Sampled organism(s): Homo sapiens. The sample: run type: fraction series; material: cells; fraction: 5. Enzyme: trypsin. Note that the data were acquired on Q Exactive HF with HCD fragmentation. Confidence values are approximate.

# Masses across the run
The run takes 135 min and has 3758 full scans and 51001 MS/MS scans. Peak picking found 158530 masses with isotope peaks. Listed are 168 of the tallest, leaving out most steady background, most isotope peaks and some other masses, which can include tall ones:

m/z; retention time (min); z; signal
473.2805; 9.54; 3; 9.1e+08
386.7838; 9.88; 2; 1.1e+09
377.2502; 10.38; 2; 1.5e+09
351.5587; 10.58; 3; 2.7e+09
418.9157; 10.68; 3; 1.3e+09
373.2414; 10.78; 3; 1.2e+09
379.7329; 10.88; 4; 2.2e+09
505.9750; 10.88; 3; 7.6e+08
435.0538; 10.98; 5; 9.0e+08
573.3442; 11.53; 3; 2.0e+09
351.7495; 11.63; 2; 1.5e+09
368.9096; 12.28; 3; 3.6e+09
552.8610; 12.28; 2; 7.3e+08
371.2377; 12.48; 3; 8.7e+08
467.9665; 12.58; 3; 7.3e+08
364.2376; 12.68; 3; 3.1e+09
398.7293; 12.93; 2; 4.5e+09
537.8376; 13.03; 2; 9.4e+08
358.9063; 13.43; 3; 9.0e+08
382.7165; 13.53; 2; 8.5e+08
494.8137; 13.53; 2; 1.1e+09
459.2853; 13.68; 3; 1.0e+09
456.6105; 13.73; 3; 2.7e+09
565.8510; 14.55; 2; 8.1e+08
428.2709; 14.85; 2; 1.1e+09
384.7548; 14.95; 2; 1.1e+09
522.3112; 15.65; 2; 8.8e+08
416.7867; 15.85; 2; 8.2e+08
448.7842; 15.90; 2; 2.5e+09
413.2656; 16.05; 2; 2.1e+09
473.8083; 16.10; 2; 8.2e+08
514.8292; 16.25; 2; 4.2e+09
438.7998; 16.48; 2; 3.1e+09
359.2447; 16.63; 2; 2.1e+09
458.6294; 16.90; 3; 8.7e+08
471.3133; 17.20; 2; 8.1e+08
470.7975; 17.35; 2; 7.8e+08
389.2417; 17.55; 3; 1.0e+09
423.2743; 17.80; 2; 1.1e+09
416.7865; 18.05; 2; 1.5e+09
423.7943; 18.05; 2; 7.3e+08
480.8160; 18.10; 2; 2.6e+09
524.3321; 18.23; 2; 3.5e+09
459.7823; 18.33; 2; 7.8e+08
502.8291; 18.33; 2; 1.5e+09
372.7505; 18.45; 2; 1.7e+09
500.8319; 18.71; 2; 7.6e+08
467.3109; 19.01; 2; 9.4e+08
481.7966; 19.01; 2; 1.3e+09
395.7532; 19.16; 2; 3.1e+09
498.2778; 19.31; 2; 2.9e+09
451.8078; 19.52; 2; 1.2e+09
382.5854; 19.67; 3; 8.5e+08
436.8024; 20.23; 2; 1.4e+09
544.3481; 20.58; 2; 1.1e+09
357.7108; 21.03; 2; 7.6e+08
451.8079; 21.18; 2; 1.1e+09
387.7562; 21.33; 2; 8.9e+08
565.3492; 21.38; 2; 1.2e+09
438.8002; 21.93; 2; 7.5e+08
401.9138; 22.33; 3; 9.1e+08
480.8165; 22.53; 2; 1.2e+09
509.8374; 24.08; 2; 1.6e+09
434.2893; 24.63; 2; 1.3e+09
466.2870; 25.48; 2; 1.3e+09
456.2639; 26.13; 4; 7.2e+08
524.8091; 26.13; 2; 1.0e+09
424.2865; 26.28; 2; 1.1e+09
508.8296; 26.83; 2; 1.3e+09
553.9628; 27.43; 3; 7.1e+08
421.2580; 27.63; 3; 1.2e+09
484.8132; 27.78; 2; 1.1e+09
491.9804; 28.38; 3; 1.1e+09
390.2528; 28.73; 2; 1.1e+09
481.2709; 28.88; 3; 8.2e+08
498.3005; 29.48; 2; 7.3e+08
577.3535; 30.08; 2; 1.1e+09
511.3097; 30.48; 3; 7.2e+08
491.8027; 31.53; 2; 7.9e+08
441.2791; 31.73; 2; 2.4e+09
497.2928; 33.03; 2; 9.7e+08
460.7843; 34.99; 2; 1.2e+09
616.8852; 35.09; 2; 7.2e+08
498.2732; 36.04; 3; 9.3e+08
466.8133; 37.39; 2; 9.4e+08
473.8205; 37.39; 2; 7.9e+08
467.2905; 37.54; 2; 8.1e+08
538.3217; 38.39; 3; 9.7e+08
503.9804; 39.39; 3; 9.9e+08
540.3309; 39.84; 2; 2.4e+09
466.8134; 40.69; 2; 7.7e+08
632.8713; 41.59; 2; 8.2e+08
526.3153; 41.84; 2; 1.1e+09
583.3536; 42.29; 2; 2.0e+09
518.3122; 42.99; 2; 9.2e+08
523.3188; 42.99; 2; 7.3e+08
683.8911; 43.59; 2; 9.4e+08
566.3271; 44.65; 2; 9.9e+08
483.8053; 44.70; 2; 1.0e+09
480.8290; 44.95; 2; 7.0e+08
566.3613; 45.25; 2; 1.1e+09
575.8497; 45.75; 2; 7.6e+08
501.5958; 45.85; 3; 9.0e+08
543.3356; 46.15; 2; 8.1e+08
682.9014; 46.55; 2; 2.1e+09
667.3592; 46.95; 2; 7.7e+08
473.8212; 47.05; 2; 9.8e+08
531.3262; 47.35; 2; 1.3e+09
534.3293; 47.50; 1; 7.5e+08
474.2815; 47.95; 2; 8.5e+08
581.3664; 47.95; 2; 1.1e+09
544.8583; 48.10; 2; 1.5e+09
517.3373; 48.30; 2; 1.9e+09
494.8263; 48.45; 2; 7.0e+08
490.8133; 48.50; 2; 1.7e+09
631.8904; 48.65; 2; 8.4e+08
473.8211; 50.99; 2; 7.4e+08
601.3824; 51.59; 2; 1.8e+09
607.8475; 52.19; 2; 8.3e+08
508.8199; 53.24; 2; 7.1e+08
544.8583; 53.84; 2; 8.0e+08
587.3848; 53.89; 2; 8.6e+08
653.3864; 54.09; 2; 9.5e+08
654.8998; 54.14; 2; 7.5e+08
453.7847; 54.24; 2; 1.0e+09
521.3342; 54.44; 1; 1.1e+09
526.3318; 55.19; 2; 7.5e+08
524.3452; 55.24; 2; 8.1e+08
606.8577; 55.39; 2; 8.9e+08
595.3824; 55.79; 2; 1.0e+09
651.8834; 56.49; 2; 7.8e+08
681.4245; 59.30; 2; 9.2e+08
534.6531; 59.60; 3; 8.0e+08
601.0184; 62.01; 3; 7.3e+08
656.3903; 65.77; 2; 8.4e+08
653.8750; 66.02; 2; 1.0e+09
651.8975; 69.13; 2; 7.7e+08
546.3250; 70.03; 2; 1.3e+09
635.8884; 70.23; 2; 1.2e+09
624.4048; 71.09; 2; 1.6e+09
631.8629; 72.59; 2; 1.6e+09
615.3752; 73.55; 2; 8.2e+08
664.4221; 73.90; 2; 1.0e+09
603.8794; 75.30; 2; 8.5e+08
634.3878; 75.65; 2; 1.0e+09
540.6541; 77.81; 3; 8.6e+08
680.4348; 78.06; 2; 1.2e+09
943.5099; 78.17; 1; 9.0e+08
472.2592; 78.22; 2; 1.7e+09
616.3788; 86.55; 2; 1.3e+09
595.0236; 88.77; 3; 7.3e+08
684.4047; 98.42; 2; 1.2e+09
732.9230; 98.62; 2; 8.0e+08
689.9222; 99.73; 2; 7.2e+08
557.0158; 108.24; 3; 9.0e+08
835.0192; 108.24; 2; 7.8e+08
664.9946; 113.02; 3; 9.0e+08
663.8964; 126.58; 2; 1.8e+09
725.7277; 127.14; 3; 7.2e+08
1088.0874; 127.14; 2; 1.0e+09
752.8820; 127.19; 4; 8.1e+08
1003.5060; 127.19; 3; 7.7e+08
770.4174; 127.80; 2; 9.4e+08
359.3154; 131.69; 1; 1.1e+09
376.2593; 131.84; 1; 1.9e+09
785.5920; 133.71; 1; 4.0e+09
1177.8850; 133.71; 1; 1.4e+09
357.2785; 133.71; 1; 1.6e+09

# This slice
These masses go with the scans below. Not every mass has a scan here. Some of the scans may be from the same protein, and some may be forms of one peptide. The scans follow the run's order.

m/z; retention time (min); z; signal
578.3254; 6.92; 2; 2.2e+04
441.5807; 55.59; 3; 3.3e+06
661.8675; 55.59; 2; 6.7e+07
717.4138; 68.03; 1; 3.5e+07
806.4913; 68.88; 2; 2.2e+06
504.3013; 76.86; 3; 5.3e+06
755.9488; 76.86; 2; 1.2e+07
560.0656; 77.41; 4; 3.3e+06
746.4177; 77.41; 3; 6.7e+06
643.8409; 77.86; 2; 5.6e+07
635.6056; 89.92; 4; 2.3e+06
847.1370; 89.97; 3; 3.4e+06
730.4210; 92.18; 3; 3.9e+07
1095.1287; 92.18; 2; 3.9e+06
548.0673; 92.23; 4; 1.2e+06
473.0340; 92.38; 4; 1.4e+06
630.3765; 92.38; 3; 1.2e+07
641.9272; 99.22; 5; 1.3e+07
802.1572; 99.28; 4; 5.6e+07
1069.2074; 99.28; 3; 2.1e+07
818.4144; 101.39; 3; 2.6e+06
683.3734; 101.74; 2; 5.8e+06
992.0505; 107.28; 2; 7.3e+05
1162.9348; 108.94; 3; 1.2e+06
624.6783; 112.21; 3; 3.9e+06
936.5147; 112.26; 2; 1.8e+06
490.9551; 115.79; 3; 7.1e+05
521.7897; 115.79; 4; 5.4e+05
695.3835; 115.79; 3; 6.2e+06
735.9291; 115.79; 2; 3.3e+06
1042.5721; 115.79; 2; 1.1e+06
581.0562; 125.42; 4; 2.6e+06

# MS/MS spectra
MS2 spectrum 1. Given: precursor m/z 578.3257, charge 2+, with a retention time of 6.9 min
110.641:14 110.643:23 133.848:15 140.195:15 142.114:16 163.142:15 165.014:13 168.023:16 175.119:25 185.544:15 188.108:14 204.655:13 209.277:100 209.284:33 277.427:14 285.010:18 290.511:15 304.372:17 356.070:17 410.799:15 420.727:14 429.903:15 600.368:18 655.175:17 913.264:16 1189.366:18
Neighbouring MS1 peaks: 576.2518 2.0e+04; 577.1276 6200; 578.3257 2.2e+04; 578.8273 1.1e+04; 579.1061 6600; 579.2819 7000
Leading candidate: unidentified

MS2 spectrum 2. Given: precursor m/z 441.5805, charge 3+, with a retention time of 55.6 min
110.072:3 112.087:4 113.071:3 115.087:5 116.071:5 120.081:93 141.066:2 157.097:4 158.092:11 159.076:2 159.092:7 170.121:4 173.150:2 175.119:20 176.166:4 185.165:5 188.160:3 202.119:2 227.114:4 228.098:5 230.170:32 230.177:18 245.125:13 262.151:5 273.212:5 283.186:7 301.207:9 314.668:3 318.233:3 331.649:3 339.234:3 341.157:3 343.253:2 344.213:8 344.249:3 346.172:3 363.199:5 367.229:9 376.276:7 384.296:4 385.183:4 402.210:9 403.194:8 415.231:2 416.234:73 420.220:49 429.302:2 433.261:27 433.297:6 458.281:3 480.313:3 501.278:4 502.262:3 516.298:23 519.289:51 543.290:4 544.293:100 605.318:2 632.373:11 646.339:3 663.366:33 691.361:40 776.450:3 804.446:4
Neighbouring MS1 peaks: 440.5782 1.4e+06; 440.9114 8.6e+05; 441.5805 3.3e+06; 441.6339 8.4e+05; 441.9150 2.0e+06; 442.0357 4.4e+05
Leading candidate: (tmt)-ADQFLVGTSR (near certain)
Source protein: Echinoderm microtubule-associated protein-like 4 (EML4, Q9HC35)
Matched peaks:
R-NH3 immonium	112.087
F immonium	120.081
internal GT-H2O	141.066
internal VG	157.097
y1-NH3+	158.092
internal GT	159.076
y1+	175.119
intact tag	230.170
y2-NH3+	245.125
y2+	262.151
a1+	273.212
b1+	301.207
y3-NH3+	346.172
y3+	363.199
y4-H2O+	402.210
y4-NH3+	403.194
b2+	416.234
y4+	420.220
y5-H2O+	501.278
y5-NH3+	502.262
a3+	516.298
y5+	519.289
b3+	544.293
y6+	632.373
a4+	663.366
b4+	691.361
a5+	776.450
b5+	804.446

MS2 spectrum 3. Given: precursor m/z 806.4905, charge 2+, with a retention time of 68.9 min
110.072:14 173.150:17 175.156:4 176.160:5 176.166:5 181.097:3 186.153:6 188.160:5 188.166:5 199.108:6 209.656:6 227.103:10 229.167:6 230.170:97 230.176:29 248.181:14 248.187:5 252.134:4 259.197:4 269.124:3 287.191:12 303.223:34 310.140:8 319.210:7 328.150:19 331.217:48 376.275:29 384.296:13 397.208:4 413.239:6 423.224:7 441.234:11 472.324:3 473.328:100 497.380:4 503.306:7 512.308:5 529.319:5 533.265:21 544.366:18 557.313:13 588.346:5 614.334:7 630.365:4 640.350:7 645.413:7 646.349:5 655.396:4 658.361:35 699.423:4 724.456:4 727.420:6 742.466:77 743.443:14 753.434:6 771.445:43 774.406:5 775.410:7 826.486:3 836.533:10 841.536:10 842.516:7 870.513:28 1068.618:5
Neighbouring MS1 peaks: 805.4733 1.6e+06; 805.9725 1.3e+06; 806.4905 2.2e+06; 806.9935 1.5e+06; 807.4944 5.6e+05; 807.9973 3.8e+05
Leading candidate: (tmt)-TPETLVPTAPK(tmt) (near certain)
Source protein: Mediator of DNA damage checkpoint protein 1 (MDC1, Q14676)
Matched peaks:
internal PT-H2O	181.097
internal PT	199.108
internal PE	227.103
intact tag	230.170
a1+	303.223
internal PET-H2O	310.140
internal PET	328.150
b1+	331.217
y1+	376.275
internal PETL	441.234
y2+	473.328
a3+	529.319
y3+	544.366
b3+	557.313
a4+	630.365
b4-H2O+	640.350
y4+	645.413
b4+	658.361
y5-H2O+	724.456
y5+	742.466
b5-H2O+	753.434
b5+	771.445
y6+	841.536
a6+	842.516
b6+	870.513
b8+	1068.618

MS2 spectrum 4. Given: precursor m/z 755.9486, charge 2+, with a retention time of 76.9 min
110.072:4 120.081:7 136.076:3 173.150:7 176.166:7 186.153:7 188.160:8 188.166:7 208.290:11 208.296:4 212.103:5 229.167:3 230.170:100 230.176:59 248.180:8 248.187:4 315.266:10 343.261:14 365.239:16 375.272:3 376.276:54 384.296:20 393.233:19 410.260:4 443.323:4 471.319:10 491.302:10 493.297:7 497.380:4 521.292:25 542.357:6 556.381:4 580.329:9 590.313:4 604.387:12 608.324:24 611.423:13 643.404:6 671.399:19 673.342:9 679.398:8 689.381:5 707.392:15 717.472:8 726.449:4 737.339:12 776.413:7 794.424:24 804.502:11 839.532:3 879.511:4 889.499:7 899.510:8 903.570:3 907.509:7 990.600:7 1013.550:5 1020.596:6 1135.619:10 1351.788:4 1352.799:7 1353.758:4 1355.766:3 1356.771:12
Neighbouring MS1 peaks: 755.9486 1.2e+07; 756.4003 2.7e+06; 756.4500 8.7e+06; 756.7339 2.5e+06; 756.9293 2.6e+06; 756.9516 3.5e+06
Leading candidate: (tmt)-YQSVSLLDK(tmt) (near certain)
Source protein: Leucyl-cystinyl aminopeptidase (LNPEP, Q9UIQ6)
Matched peaks:
Y immonium	136.076
intact tag	230.170
a1+	365.239
y1+	376.276
b1+	393.233
y2+	491.302
a2+	493.297
b2+	521.292
a3+	580.329
b3-H2O+	590.313
y3+	604.387
b3+	608.324
a4+	679.398
b4-H2O+	689.381
b4+	707.392
y4+	717.472
b5-H2O+	776.413
b5+	794.424
y5+	804.502
a6+	879.511
b6-H2O+	889.499
y6+	903.570
b6+	907.509
y7+	990.600
b7+	1020.596
b8+	1135.619

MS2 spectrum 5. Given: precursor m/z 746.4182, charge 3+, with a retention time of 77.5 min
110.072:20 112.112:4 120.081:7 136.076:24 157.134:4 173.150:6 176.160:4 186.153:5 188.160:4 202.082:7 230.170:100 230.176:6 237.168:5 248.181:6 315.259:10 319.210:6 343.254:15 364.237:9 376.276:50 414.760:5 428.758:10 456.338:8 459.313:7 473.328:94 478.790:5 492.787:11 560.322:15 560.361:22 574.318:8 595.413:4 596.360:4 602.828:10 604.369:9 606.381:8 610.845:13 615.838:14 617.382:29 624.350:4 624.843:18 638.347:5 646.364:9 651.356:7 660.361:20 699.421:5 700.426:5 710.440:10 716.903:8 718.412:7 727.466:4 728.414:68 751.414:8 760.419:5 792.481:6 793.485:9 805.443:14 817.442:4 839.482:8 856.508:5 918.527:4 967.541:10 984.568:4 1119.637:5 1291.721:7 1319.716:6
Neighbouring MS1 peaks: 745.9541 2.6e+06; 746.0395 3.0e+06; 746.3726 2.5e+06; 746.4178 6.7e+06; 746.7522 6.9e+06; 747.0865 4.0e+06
Leading candidate: (tmt)-IIRDEQYTALSNMPK(tmt) (near certain)
Source protein: Leucyl-cystinyl aminopeptidase (LNPEP, Q9UIQ6)
Matched peaks:
Y immonium	136.076
internal SN	202.082
intact tag	230.170
y2++	237.168
a1+	315.259
b1+	343.254
b4++	364.237
y1+	376.276
b5++	428.758
b2+	456.338
y2+	473.328
b6++	492.787
b7++	574.318
b3-NH3+	595.413
y3+	604.369
b8-H2O++	615.838
b8++	624.843
b9-H2O++	651.356
b9++	660.361
b4-NH3+	710.440
b10++	716.903
y4+	718.412
b4+	727.466
b11-H2O++	751.414
b11++	760.419
y5+	805.443
b12++	817.442
b5-NH3+	839.482
b5+	856.508
y6+	918.527
b6-NH3+	967.541
b6+	984.568
a9+	1291.721
b9+	1319.716

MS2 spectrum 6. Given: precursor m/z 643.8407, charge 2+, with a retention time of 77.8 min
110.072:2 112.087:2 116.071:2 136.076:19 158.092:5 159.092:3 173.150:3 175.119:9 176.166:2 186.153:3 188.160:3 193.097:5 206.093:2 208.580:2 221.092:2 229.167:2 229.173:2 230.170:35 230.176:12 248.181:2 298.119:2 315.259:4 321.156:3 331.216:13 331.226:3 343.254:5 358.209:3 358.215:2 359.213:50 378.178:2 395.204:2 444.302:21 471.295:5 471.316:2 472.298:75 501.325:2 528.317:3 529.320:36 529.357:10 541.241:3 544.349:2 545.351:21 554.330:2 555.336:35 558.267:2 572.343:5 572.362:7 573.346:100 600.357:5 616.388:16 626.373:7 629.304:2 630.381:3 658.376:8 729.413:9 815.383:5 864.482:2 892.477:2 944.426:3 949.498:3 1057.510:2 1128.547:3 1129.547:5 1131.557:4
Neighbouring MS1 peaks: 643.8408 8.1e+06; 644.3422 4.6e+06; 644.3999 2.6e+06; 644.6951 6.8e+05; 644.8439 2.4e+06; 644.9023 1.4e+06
Leading candidate: (tmt)-LEWAYGYR (near certain)
Source protein: Echinoderm microtubule-associated protein-like 4 (EML4, Q9HC35)
Matched peaks:
R-NH3 immonium	112.087
Y immonium	136.076
y1-NH3+	158.092
W immonium	159.092
y1+	175.119
intact tag	230.170
a1+	315.259
y2-NH3+	321.156
b1+	343.254
y3-NH3+	378.178
y3+	395.204
a2+	444.302
b2+	472.298
y4-NH3+	541.241
y4+	558.267
y5+	629.304
a3+	630.381
b3+	658.376
b4+	729.413
y6+	815.383
a5+	864.482
b5+	892.477
y7+	944.426
b6+	949.498

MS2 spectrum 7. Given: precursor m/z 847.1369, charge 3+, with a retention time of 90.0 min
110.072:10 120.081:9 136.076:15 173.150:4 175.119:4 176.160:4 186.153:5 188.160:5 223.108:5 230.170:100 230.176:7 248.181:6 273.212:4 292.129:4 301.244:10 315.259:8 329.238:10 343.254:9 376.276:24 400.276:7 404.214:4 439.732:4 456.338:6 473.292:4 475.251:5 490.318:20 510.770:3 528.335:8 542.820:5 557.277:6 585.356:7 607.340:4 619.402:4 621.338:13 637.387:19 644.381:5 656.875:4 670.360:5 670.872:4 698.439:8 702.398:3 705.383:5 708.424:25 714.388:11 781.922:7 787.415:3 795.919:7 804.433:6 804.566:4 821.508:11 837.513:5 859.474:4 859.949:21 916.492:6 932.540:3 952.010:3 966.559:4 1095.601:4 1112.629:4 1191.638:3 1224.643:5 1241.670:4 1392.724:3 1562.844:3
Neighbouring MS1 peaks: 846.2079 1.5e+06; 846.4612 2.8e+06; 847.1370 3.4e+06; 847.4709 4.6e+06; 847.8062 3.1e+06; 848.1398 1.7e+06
Leading candidate: (tmt)-VAQGIREEEVSYQLAFNK(tmt) (near certain)
Source protein: Exocyst complex component 1 (EXOC1, Q9NV70)
Matched peaks:
F immonium	120.081
Y immonium	136.076
intact tag	230.170
internal YQ	292.129
a1+	301.244
b1+	329.238
y1+	376.276
b2+	400.276
y2-NH3+	473.292
y2+	490.318
b3+	528.335
b4+	585.356
b9++	621.338
y3+	637.387
b10++	670.872
b5+	698.439
b11-H2O++	705.383
y4+	708.424
b11++	714.388
b12++	795.919
y5+	821.508
b6-NH3+	837.513
b13++	859.949
b14++	916.492
y6-NH3+	932.540
b15++	952.010
b7-NH3+	966.559
b8-NH3+	1095.601
b8+	1112.629
b9-NH3+	1224.643
b9+	1241.670

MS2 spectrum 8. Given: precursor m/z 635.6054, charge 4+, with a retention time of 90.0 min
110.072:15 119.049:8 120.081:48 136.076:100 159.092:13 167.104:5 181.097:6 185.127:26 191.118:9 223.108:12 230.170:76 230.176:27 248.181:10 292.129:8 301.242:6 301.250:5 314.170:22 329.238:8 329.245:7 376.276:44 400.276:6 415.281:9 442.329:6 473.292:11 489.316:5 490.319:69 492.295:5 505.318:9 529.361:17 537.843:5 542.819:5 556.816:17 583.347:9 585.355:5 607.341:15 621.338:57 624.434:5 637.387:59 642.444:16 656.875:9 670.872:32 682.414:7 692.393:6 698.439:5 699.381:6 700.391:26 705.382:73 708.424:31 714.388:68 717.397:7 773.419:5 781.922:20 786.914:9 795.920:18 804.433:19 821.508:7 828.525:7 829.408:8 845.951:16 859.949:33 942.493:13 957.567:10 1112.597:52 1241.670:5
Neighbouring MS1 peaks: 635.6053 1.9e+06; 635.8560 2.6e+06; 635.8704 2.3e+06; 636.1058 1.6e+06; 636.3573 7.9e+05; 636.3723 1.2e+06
The same neutral mass as scan 7, in a different charge state and at about the same time. Recurring here: that scan's b11++, b12++, b13++, y1+, y2+, y3+, y4+ and y5+.
Leading candidate: (tmt)-VAQGIREEEVSYQLAFNK(tmt) (near certain)
Source protein: Exocyst complex component 1 (EXOC1, Q9NV70)
Matched peaks:
F immonium	120.081
Y immonium	136.076
internal LA	185.127
intact tag	230.170
internal YQ	292.129
a1+	301.242
b1+	329.238
y1+	376.276
b2+	400.276
y2-NH3+	473.292
y2+	490.319
b7++	492.295
b8++	556.816
b4+	585.355
b9++	621.338
y3+	637.387
b10++	670.872
b5+	698.439
b11-H2O++	705.382
y4+	708.424
b11++	714.388
b12-H2O++	786.914
b12++	795.920
y5+	821.508
b13++	859.949
b9+	1241.670

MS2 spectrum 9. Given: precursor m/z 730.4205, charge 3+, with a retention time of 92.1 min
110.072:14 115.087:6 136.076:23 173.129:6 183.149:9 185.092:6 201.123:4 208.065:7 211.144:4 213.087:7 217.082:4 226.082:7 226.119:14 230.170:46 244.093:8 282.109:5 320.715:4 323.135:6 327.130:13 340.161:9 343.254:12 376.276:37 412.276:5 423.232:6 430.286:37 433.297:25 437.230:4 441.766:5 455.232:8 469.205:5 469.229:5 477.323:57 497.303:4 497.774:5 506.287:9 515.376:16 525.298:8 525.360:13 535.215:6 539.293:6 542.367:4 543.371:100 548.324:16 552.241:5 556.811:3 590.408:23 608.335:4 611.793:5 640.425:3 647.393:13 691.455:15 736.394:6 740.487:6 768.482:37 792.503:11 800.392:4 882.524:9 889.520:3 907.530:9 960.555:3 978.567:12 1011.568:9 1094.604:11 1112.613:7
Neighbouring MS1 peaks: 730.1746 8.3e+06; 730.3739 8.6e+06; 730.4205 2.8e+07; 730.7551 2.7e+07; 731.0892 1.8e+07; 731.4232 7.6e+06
Leading candidate: (tmt)-LSLPQNETVADTTLTK(tmt) (near certain)
Source protein: Echinoderm microtubule-associated protein-like 4 (EML4, Q9HC35)
Matched peaks:
internal SL-CO	173.129
internal LP-CO	183.149
internal SL	201.123
internal LP	211.144
internal DT	217.082
internal NE-H2O	226.082
internal PQ	226.119
intact tag	230.170
internal NE	244.093
internal PQN	340.161
b1+	343.254
y1+	376.276
b2-H2O+	412.276
b2+	430.286
internal PQNE	469.205
y2+	477.323
a3+	515.376
b3-H2O+	525.360
b3+	543.371
y3+	590.408
b4+	640.425
y4+	691.455
a5+	740.487
b5+	768.482
y5+	792.503
b6+	882.524
y6-H2O+	889.520
y6+	907.530
y7-H2O+	960.555
y7+	978.567
b7+	1011.568
b8-H2O+	1094.604
b8+	1112.613

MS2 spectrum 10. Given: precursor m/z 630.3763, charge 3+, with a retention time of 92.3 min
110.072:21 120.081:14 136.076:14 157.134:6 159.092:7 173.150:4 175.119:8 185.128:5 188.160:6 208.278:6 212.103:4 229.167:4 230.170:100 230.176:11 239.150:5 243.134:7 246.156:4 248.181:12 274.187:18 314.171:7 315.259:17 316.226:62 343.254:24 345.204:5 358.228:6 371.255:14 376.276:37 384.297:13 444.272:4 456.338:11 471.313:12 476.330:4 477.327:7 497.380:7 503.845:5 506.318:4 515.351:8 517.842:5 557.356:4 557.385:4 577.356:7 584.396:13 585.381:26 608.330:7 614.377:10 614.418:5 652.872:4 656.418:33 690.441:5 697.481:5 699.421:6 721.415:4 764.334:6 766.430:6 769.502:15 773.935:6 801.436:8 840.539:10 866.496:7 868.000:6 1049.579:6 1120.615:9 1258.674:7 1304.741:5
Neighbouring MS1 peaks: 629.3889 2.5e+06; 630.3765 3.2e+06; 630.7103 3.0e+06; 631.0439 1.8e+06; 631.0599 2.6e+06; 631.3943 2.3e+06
Leading candidate: (tmt)-ILEALASSEDVRK(tmt) (near certain)
Source protein: Leucyl-cystinyl aminopeptidase (LNPEP, Q9UIQ6)
Matched peaks:
intact tag	230.170
internal LEA	314.171
a1+	315.259
y3++	316.226
b1+	343.254
y1+	376.276
b2+	456.338
y2-NH3+	515.351
a3+	557.385
b3+	585.381
y3-NH3+	614.418
y10++	652.872
b4+	656.418
b5+	769.502
y12++	773.935
b6+	840.539
y7+	1049.579
y8+	1120.615
b10+	1258.674
y10+	1304.741

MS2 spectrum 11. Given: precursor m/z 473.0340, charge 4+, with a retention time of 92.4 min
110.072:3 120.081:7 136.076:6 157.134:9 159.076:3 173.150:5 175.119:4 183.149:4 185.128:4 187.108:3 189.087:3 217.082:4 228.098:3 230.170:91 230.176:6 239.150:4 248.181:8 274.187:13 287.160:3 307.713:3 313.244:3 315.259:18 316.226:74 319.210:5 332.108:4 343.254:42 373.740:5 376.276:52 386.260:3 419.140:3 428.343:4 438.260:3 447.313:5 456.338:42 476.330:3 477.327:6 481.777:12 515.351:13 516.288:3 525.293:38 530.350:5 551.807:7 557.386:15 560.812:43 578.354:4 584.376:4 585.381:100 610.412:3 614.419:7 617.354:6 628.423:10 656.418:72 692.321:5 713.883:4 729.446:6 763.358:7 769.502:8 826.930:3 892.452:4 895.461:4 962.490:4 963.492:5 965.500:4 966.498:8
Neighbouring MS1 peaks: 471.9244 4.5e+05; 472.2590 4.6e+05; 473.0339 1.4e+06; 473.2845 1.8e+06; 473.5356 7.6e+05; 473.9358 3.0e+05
Same neutral mass as scan 10, in a different charge state and at about the same time. Recurring here: scan 10's b1+, b2+, b3+, b4+, b5+, y1+ and y3++.
Leading candidate: (tmt)-ILEALASSEDVRK(tmt) (near certain)
Source protein: Leucyl-cystinyl aminopeptidase (LNPEP, Q9UIQ6)
Matched peaks:
internal AL-CO	157.134
internal AS	159.076
internal AL	185.128
internal SE-CO	189.087
internal SE	217.082
intact tag	230.170
y3-NH3++	307.713
a1+	315.259
y3++	316.226
internal SED	332.108
b1+	343.254
y4++	373.740
y1+	376.276
internal SSED	419.140
a2+	428.343
y5++	438.260
b2+	456.338
y6++	481.777
y2-NH3+	515.351
y12+++	516.288
y7++	525.293
y8-H2O++	551.807
a3+	557.386
y8++	560.812
b3+	585.381
y3-NH3+	614.419
y9++	617.354
a4+	628.423
b4+	656.418
y4-NH3+	729.446
b5+	769.502

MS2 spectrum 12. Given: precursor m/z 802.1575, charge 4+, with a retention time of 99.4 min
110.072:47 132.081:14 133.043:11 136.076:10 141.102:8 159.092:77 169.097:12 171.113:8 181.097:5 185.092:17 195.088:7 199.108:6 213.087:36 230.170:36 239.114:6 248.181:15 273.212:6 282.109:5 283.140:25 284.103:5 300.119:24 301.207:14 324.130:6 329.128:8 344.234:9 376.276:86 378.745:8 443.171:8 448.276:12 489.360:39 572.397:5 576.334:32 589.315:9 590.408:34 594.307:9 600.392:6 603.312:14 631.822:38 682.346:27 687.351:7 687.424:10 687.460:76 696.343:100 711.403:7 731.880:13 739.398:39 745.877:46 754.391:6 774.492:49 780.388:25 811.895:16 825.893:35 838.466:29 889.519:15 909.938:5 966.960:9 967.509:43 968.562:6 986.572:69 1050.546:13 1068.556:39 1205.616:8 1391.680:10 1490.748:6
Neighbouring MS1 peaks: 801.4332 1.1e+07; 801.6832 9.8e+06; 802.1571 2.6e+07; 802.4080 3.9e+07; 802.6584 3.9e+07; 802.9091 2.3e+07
Leading candidate: (tmt)-AFQYVETHGEVC(cam)PANWTPDSPTIK(tmt) (near certain)
Source protein: Thioredoxin-dependent peroxide reductase, mitochondrial (PRDX3, P30048)
Matched peaks:
H immonium	110.072
C(cam) immonium	133.043
Y immonium	136.076
internal PA-CO	141.102
W immonium	159.092
internal PA	169.097
internal TP-CO	171.113
internal TP-H2O	181.097
internal SP	185.092
internal HG	195.088
internal TP	199.108
internal PD	213.087
intact tag	230.170
internal TH	239.114
a1+	273.212
internal PDS-H2O	282.109
internal PAN	283.140
internal PDS	300.119
b1+	301.207
internal HGE	324.130
internal C(cam)PA	329.128
y4++	344.234
y1+	376.276
y5-H2O++	378.745
internal C(cam)PAN	443.171
b2+	448.276
y2+	489.360
y3-H2O+	572.397
b3+	576.334
y3+	590.408
b8-H2O++	594.307
b8++	603.312
b9++	631.822
y4+	687.460
b10++	696.343
a4+	711.403
b4+	739.398
b11++	745.877
y5+	774.492
b12++	825.893
b5+	838.466
y6+	889.519
b14++	909.938
b15++	966.960
b6+	967.509
y7-H2O+	968.562
y7+	986.572
b7-H2O+	1050.546
b7+	1068.556
b8+	1205.616
b10+	1391.680
b11+	1490.748

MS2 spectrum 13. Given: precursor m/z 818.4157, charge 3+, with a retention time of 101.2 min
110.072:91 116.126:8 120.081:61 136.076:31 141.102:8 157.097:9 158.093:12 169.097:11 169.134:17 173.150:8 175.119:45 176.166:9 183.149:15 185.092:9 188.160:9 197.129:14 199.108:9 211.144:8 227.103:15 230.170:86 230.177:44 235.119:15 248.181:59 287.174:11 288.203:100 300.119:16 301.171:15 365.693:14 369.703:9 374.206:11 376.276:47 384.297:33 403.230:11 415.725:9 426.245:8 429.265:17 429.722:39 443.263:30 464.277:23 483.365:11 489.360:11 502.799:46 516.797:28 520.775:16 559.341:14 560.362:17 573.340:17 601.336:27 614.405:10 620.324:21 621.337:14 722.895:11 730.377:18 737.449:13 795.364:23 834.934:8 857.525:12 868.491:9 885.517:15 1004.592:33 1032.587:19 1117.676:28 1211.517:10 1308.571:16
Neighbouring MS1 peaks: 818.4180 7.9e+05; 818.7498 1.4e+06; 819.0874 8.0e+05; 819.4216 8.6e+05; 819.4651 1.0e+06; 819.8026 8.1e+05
Leading candidate: (tmt)-GRPITMFIPSDVDNYDDIR (near certain)
Source protein: Echinoderm microtubule-associated protein-like 4 (EML4, Q9HC35)
Matched peaks:
F immonium	120.081
Y immonium	136.076
y1-NH3+	158.093
y1+	175.119
intact tag	230.170
y2+	288.203
internal PSD	300.119
y3+	403.230
b6++	443.263
b7++	516.797
b8++	573.340
b11++	722.895
b5-NH3+	737.449
y6+	795.364
a6+	857.525
b6-NH3+	868.491
b6+	885.517
a7+	1004.592
b7+	1032.587
y10+	1211.517
y11+	1308.571

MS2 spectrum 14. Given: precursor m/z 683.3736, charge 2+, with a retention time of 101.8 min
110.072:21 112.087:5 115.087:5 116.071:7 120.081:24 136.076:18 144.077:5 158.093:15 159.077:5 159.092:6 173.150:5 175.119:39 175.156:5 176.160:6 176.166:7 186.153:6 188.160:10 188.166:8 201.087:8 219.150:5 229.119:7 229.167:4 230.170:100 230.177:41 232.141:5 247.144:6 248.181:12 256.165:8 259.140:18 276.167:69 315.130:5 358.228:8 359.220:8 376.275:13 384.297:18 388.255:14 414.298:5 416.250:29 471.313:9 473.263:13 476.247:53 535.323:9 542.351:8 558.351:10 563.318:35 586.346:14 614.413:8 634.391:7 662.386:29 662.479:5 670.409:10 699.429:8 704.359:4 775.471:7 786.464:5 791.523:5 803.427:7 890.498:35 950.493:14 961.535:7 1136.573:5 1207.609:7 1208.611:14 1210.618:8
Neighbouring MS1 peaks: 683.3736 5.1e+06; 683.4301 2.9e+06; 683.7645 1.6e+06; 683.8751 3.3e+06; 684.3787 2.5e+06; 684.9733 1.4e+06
Leading candidate: (tmt)-WFVLDAETR (near certain)
Source protein: Echinoderm microtubule-associated protein-like 4 (EML4, Q9HC35)
Matched peaks:
R-NH3 immonium	112.087
F immonium	120.081
y1-NH3+	158.093
W immonium	159.092
y1+	175.119
internal AE	201.087
internal FV-CO	219.150
internal LD	229.119
intact tag	230.170
internal FV	247.144
y2-NH3+	259.140
y2+	276.167
a1+	388.255
b1+	416.250
y4+	476.247
a2+	535.323
b2+	563.318
a3+	634.391
b3+	662.386
y6+	704.359
b4+	775.471
y7+	803.427
b5+	890.498
y8+	950.493
b6+	961.535

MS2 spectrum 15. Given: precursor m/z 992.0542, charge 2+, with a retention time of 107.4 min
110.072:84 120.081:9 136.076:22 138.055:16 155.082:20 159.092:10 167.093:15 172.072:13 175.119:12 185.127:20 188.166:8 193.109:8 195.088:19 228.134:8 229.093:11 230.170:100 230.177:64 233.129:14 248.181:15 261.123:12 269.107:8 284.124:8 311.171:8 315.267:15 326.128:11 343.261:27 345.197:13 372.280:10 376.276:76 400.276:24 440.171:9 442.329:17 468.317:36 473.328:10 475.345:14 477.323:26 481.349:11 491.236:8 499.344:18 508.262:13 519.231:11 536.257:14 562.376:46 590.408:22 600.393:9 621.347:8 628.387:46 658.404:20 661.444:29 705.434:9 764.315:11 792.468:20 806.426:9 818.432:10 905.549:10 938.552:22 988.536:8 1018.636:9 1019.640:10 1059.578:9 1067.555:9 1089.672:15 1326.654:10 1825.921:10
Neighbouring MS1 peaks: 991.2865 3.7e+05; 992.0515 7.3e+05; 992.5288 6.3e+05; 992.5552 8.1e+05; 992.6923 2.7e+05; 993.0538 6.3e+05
Leading candidate: NGGLGHMNIALLSDLTK(tmt) (near certain)
Source protein: Thioredoxin-dependent peroxide reductase, mitochondrial (PRDX3, P30048)
Matched peaks:
H immonium	110.072
b2+	172.072
internal GGL	228.134
b3+	229.093
intact tag	230.170
internal GHM	326.128
y1+	376.276
internal GHMN	440.171
y2+	477.323
a6+	508.262
b6-NH3+	519.231
b6+	536.257
y3+	590.408
y4+	705.434
b8-NH3+	764.315
y5+	792.468
y6+	905.549
y7+	1018.636
y7+ iso1	1019.640
y8+	1089.672

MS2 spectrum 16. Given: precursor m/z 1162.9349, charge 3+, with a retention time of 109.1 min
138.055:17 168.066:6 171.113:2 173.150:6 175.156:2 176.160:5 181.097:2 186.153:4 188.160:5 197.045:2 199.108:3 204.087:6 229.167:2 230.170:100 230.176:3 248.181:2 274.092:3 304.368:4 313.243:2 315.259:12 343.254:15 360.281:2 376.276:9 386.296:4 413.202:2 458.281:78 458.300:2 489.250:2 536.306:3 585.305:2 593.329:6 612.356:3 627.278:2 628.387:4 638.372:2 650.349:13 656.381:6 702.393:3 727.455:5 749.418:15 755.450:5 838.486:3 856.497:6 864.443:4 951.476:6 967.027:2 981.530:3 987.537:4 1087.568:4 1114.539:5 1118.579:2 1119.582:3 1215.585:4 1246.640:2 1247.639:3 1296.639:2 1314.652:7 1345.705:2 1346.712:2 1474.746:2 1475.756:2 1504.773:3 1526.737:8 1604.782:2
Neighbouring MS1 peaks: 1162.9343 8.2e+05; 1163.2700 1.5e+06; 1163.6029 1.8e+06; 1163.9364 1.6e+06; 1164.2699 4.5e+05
Leading candidate: (tmt)-IDPTVTMMQVEEK(tmt)PDVTYSDVGGC(cam)K(tmt) (near certain)
Source protein: 26S proteasome regulatory subunit 7 (PSMC2, P35998)
Matched peaks:
internal PT-CO	171.113
internal PT-H2O	181.097
internal PT	199.108
intact tag	230.170
a1+	315.259
b1+	343.254
y1+	376.276
internal DPTV	413.202
b2+	458.281
y2+	536.306
y3+	593.329
a4+	628.387
b4-H2O+	638.372
y4+	650.349
b4+	656.381
a5+	727.455
y5+	749.418
b5+	755.450
b6-H2O+	838.486
b6+	856.497
y6+	864.443
y7+	951.476
b7+	987.537
y8+	1114.539
b8+	1118.579
b8+ iso1	1119.582
y9+	1215.585
b9+	1246.640
b9+ iso1	1247.639
y10-H2O+	1296.639
y10+	1314.652
b10+	1345.705
b10+ iso1	1346.712
b11+	1474.746
b11+ iso1	1475.756
y12+	1526.737

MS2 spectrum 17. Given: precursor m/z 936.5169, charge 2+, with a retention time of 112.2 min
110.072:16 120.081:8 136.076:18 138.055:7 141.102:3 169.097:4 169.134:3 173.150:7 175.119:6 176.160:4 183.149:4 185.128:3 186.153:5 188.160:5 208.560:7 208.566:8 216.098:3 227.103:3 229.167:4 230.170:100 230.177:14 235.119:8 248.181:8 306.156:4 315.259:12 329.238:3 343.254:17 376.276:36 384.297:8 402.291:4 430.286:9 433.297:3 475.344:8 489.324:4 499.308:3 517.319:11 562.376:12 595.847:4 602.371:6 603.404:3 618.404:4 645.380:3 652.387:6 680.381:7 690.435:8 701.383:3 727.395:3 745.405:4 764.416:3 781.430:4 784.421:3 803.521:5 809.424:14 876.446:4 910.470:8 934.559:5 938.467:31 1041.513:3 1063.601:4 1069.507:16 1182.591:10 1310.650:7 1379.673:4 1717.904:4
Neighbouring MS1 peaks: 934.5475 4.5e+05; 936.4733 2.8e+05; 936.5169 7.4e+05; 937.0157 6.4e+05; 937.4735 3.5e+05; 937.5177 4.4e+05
Leading candidate: (tmt)-LSSYEEMLQSVK(tmt) (near certain)
Source protein: Exocyst complex component 1 (EXOC1, Q9NV70)
Matched peaks:
Y immonium	136.076
internal QS	216.098
intact tag	230.170
a1+	315.259
b1+	343.254
y1+	376.276
a2+	402.291
b2+	430.286
y2+	475.344
a3+	489.324
b3-H2O+	499.308
b3+	517.319
y3+	562.376
a4+	652.387
b4+	680.381
y4+	690.435
a5+	781.430
y5+	803.521
b5+	809.424
a6+	910.470
y6+	934.559
b6+	938.467
a7+	1041.513
y7+	1063.601
b7+	1069.507
b8+	1182.591
b9+	1310.650
b10-H2O+	1379.673

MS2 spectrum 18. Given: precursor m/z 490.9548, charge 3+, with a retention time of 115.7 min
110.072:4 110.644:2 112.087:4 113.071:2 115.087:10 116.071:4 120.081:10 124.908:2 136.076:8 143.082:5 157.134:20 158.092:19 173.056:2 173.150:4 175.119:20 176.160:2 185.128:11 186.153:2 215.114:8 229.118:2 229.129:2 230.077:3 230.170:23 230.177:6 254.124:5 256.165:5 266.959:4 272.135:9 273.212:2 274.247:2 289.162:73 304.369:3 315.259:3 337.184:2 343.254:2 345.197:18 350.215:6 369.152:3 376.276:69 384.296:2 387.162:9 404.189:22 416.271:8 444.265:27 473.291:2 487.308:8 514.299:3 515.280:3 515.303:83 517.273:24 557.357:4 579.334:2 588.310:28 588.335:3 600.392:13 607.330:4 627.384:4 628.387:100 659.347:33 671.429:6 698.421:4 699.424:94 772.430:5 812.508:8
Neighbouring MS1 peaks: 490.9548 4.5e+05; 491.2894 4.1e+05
Leading candidate: (tmt)-DVALALAALDGGR (near certain)
Source protein: Lysophospholipid acyltransferase LPCAT4 (LPCAT4, Q643R3)
Matched peaks:
R-NH3 immonium	112.087
internal AA-CO	115.087
internal AA	143.082
internal AL-CO	157.134
y1-NH3+	158.092
internal DG	173.056
y1+	175.119
internal AL	185.128
y2-NH3+	215.114
internal LD	229.118
internal DGG	230.077
intact tag	230.170
internal ALA	256.165
y3-NH3+	272.135
y3+	289.162
b1+	345.197
y4-NH3+	387.162
y4+	404.189
a2+	416.271
b2+	444.265
a3+	487.308
y11++	514.299
b3+	515.303
y5+	517.273
y6+	588.310
a4+	600.392
b4+	628.387
y7+	659.347
a5+	671.429
b5+	699.424
y8+	772.430
b6+	812.508

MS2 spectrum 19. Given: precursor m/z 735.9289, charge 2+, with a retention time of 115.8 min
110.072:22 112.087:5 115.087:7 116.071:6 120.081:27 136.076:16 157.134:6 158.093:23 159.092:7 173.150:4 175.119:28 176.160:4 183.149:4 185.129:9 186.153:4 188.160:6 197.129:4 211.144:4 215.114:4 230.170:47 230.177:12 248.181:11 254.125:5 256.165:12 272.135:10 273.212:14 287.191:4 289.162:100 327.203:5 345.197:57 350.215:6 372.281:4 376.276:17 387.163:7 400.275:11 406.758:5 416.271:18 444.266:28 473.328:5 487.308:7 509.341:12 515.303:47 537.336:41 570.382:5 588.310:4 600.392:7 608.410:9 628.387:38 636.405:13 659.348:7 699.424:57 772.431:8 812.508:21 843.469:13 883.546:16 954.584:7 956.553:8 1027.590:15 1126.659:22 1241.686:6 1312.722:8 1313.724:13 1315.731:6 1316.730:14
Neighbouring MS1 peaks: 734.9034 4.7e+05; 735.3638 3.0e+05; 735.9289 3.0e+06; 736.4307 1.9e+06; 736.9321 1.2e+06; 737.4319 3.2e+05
Same neutral mass as scan 18, in a different charge state and at about the same time. Recurring here: that scan's b4+, b5+, b6+, y1+, y3+, y6+, y7+ and y8+.
Leading candidate: (tmt)-DVALALAALDGGR (near certain)
Source protein: Lysophospholipid acyltransferase LPCAT4 (LPCAT4, Q643R3)
Matched peaks:
R-NH3 immonium	112.087
internal AL-CO	157.134
y1-NH3+	158.093
y1+	175.119
internal AL	185.129
y2-NH3+	215.114
intact tag	230.170
internal ALA	256.165
y3-NH3+	272.135
y3+	289.162
internal ALAA	327.203
b1+	345.197
y4-NH3+	387.163
a2+	416.271
b2+	444.266
a3+	487.308
b3+	515.303
y6+	588.310
a4+	600.392
b4+	628.387
y7+	659.348
b5+	699.424
y8+	772.431
b6+	812.508
y9+	843.469
b7+	883.546
b8+	954.584
y10+	956.553
y11+	1027.590
y12+	1126.659

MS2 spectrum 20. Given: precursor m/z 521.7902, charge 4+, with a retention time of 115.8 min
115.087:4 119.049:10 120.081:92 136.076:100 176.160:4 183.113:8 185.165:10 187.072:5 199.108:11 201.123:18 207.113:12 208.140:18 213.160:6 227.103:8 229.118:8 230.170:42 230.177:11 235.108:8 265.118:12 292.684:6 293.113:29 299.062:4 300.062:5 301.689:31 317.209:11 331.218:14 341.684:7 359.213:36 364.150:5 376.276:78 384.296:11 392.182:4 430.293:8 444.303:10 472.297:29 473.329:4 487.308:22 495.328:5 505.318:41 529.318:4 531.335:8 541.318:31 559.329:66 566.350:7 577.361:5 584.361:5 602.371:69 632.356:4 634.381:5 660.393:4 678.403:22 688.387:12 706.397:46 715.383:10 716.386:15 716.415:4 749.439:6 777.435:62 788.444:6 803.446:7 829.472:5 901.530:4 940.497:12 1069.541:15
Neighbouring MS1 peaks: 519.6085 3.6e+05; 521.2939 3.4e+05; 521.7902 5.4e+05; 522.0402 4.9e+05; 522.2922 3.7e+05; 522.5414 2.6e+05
Leading candidate: (tmt)-EISFAYEVLSNPEK(tmt) (near certain)
Source protein: DnaJ homolog subfamily A member 2 (DNAJA2, O60884)
Matched peaks:
F immonium	120.081
Y immonium	136.076
internal IS-H2O	183.113
internal VL-CO	185.165
internal PE-CO	199.108
internal IS	201.123
internal SF-CO	207.113
internal VL	213.160
internal PE	227.103
internal EV	229.118
intact tag	230.170
internal SF	235.108
internal YE-CO	265.118
y3-H2O++	292.684
internal YE	293.113
y3++	301.689
a1+	331.218
b1+	359.213
internal AYE	364.150
y1+	376.276
internal YEV	392.182
a2+	444.303
b2+	472.297
y2-H2O+	487.308
y2+	505.318
a3+	531.335
b3-H2O+	541.318
b3+	559.329
y3-H2O+	584.361
y3+	602.371
a4+	678.403
b4-H2O+	688.387
b4+	706.397
y4+	716.415
a5+	749.439
b5+	777.435
y5+	803.446
b6+	940.497
b7+	1069.541

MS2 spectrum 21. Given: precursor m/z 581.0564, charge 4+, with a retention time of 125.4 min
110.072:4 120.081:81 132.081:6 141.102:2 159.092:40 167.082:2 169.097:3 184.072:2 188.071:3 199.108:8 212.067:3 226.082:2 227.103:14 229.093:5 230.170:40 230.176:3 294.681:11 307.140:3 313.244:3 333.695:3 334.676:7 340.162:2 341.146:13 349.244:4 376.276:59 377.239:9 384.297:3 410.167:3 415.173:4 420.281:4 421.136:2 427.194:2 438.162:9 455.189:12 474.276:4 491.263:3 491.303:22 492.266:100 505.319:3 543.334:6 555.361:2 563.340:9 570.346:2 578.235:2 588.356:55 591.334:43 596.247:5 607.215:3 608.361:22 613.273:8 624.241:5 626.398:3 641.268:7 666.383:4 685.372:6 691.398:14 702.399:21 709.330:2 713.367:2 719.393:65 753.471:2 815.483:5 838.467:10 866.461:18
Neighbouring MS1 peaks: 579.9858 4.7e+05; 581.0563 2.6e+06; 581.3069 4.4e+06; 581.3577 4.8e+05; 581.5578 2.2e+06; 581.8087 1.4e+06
Leading candidate: (tmt)-FDVQFPENNWINPDK(tmt) (near certain)
Source protein: DnaJ homolog subfamily A member 2 (DNAJA2, O60884)
Matched peaks:
F immonium	120.081
W immonium	159.092
internal PE-CO	199.108
internal PE	227.103
internal NN	229.093
intact tag	230.170
y3++	294.681
internal PEN	341.146
a1+	349.244
y1+	376.276
b1+	377.239
internal NNW	415.173
internal PENN	455.189
y2-NH3+	474.276
y2+	491.303
b2+	492.266
a3+	563.340
y3-H2O+	570.346
y3+	588.356
b3+	591.334
internal PENNW	641.268
y4-NH3+	685.372
a4+	691.398
y4+	702.399
b4+	719.393
y5+	815.483
a5+	838.467
b5+	866.461

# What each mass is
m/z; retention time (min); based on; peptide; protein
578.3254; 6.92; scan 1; unknown; -
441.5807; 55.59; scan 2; (tmt)-ADQFLVGTSR; EML4
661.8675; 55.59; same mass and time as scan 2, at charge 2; (tmt)-ADQFLVGTSR; EML4
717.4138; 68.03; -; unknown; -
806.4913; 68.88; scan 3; (tmt)-TPETLVPTAPK(tmt); MDC1
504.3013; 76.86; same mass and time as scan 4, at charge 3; (tmt)-YQSVSLLDK(tmt); LNPEP
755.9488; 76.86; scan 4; (tmt)-YQSVSLLDK(tmt); LNPEP
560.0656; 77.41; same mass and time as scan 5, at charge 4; (tmt)-IIRDEQYTALSNMPK(tmt); LNPEP
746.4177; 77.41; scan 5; (tmt)-IIRDEQYTALSNMPK(tmt); LNPEP
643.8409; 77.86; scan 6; (tmt)-LEWAYGYR; EML4
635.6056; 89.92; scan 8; (tmt)-VAQGIREEEVSYQLAFNK(tmt); EXOC1
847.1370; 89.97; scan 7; (tmt)-VAQGIREEEVSYQLAFNK(tmt); EXOC1
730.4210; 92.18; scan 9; (tmt)-LSLPQNETVADTTLTK(tmt); EML4
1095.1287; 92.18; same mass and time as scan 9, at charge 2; (tmt)-LSLPQNETVADTTLTK(tmt); EML4
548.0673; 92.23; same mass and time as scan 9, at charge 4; (tmt)-LSLPQNETVADTTLTK(tmt); EML4
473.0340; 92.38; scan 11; (tmt)-ILEALASSEDVRK(tmt); LNPEP
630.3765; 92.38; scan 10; (tmt)-ILEALASSEDVRK(tmt); LNPEP
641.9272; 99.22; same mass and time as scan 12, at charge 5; (tmt)-AFQYVETHGEVC(cam)PANWTPDSPTIK(tmt); PRDX3
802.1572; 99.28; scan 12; (tmt)-AFQYVETHGEVC(cam)PANWTPDSPTIK(tmt); PRDX3
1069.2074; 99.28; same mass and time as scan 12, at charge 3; (tmt)-AFQYVETHGEVC(cam)PANWTPDSPTIK(tmt); PRDX3
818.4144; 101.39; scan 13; (tmt)-GRPITMFIPSDVDNYDDIR; EML4
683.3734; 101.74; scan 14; (tmt)-WFVLDAETR; EML4
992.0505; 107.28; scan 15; NGGLGHMNIALLSDLTK(tmt); PRDX3
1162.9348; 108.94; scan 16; (tmt)-IDPTVTMMQVEEK(tmt)PDVTYSDVGGC(cam)K(tmt); PSMC2
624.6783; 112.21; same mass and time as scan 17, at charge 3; (tmt)-LSSYEEMLQSVK(tmt); EXOC1
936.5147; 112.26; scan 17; (tmt)-LSSYEEMLQSVK(tmt); EXOC1
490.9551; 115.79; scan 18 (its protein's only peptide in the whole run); (tmt)-DVALALAALDGGR; LPCAT4 (rests on one peptide)
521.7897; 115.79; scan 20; (tmt)-EISFAYEVLSNPEK(tmt); DNAJA2
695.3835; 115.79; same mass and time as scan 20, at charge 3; (tmt)-EISFAYEVLSNPEK(tmt); DNAJA2
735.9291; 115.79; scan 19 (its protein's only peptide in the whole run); (tmt)-DVALALAALDGGR; LPCAT4 (rests on one peptide)
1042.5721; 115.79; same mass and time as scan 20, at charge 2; (tmt)-EISFAYEVLSNPEK(tmt); DNAJA2
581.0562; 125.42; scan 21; (tmt)-FDVQFPENNWINPDK(tmt); DNAJA2

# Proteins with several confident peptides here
- Scans 2, 6, 9, 13 and 14: 5 peptides of Echinoderm microtubule-associated protein-like 4 (EML4, Q9HC35). These scans cover residues 233-251, 261-268, 563-572, 657-665 and 868-883 of its 981 residues.
- Scans 4, 5, 10 and 11: 3 peptides of Leucyl-cystinyl aminopeptidase (LNPEP, Q9UIQ6). These scans cover residues 319-333, 668-676 and 893-905 of its 1025 residues.
- Scans 7, 8 and 17: 2 peptides of Exocyst complex component 1 (EXOC1, Q9NV70). These scans cover residues 235-246 and 789-806 of its 894 residues.
- Scans 12 and 15: 2 peptides of Thioredoxin-dependent peroxide reductase, mitochondrial (PRDX3, P30048). These scans cover residues 150-166 and 218-241 of its 256 residues.
- Scans 20 and 21: 2 peptides of DnaJ homolog subfamily A member 2 (DNAJA2, O60884). These scans cover residues 49-62 and 333-347 of its 412 residues.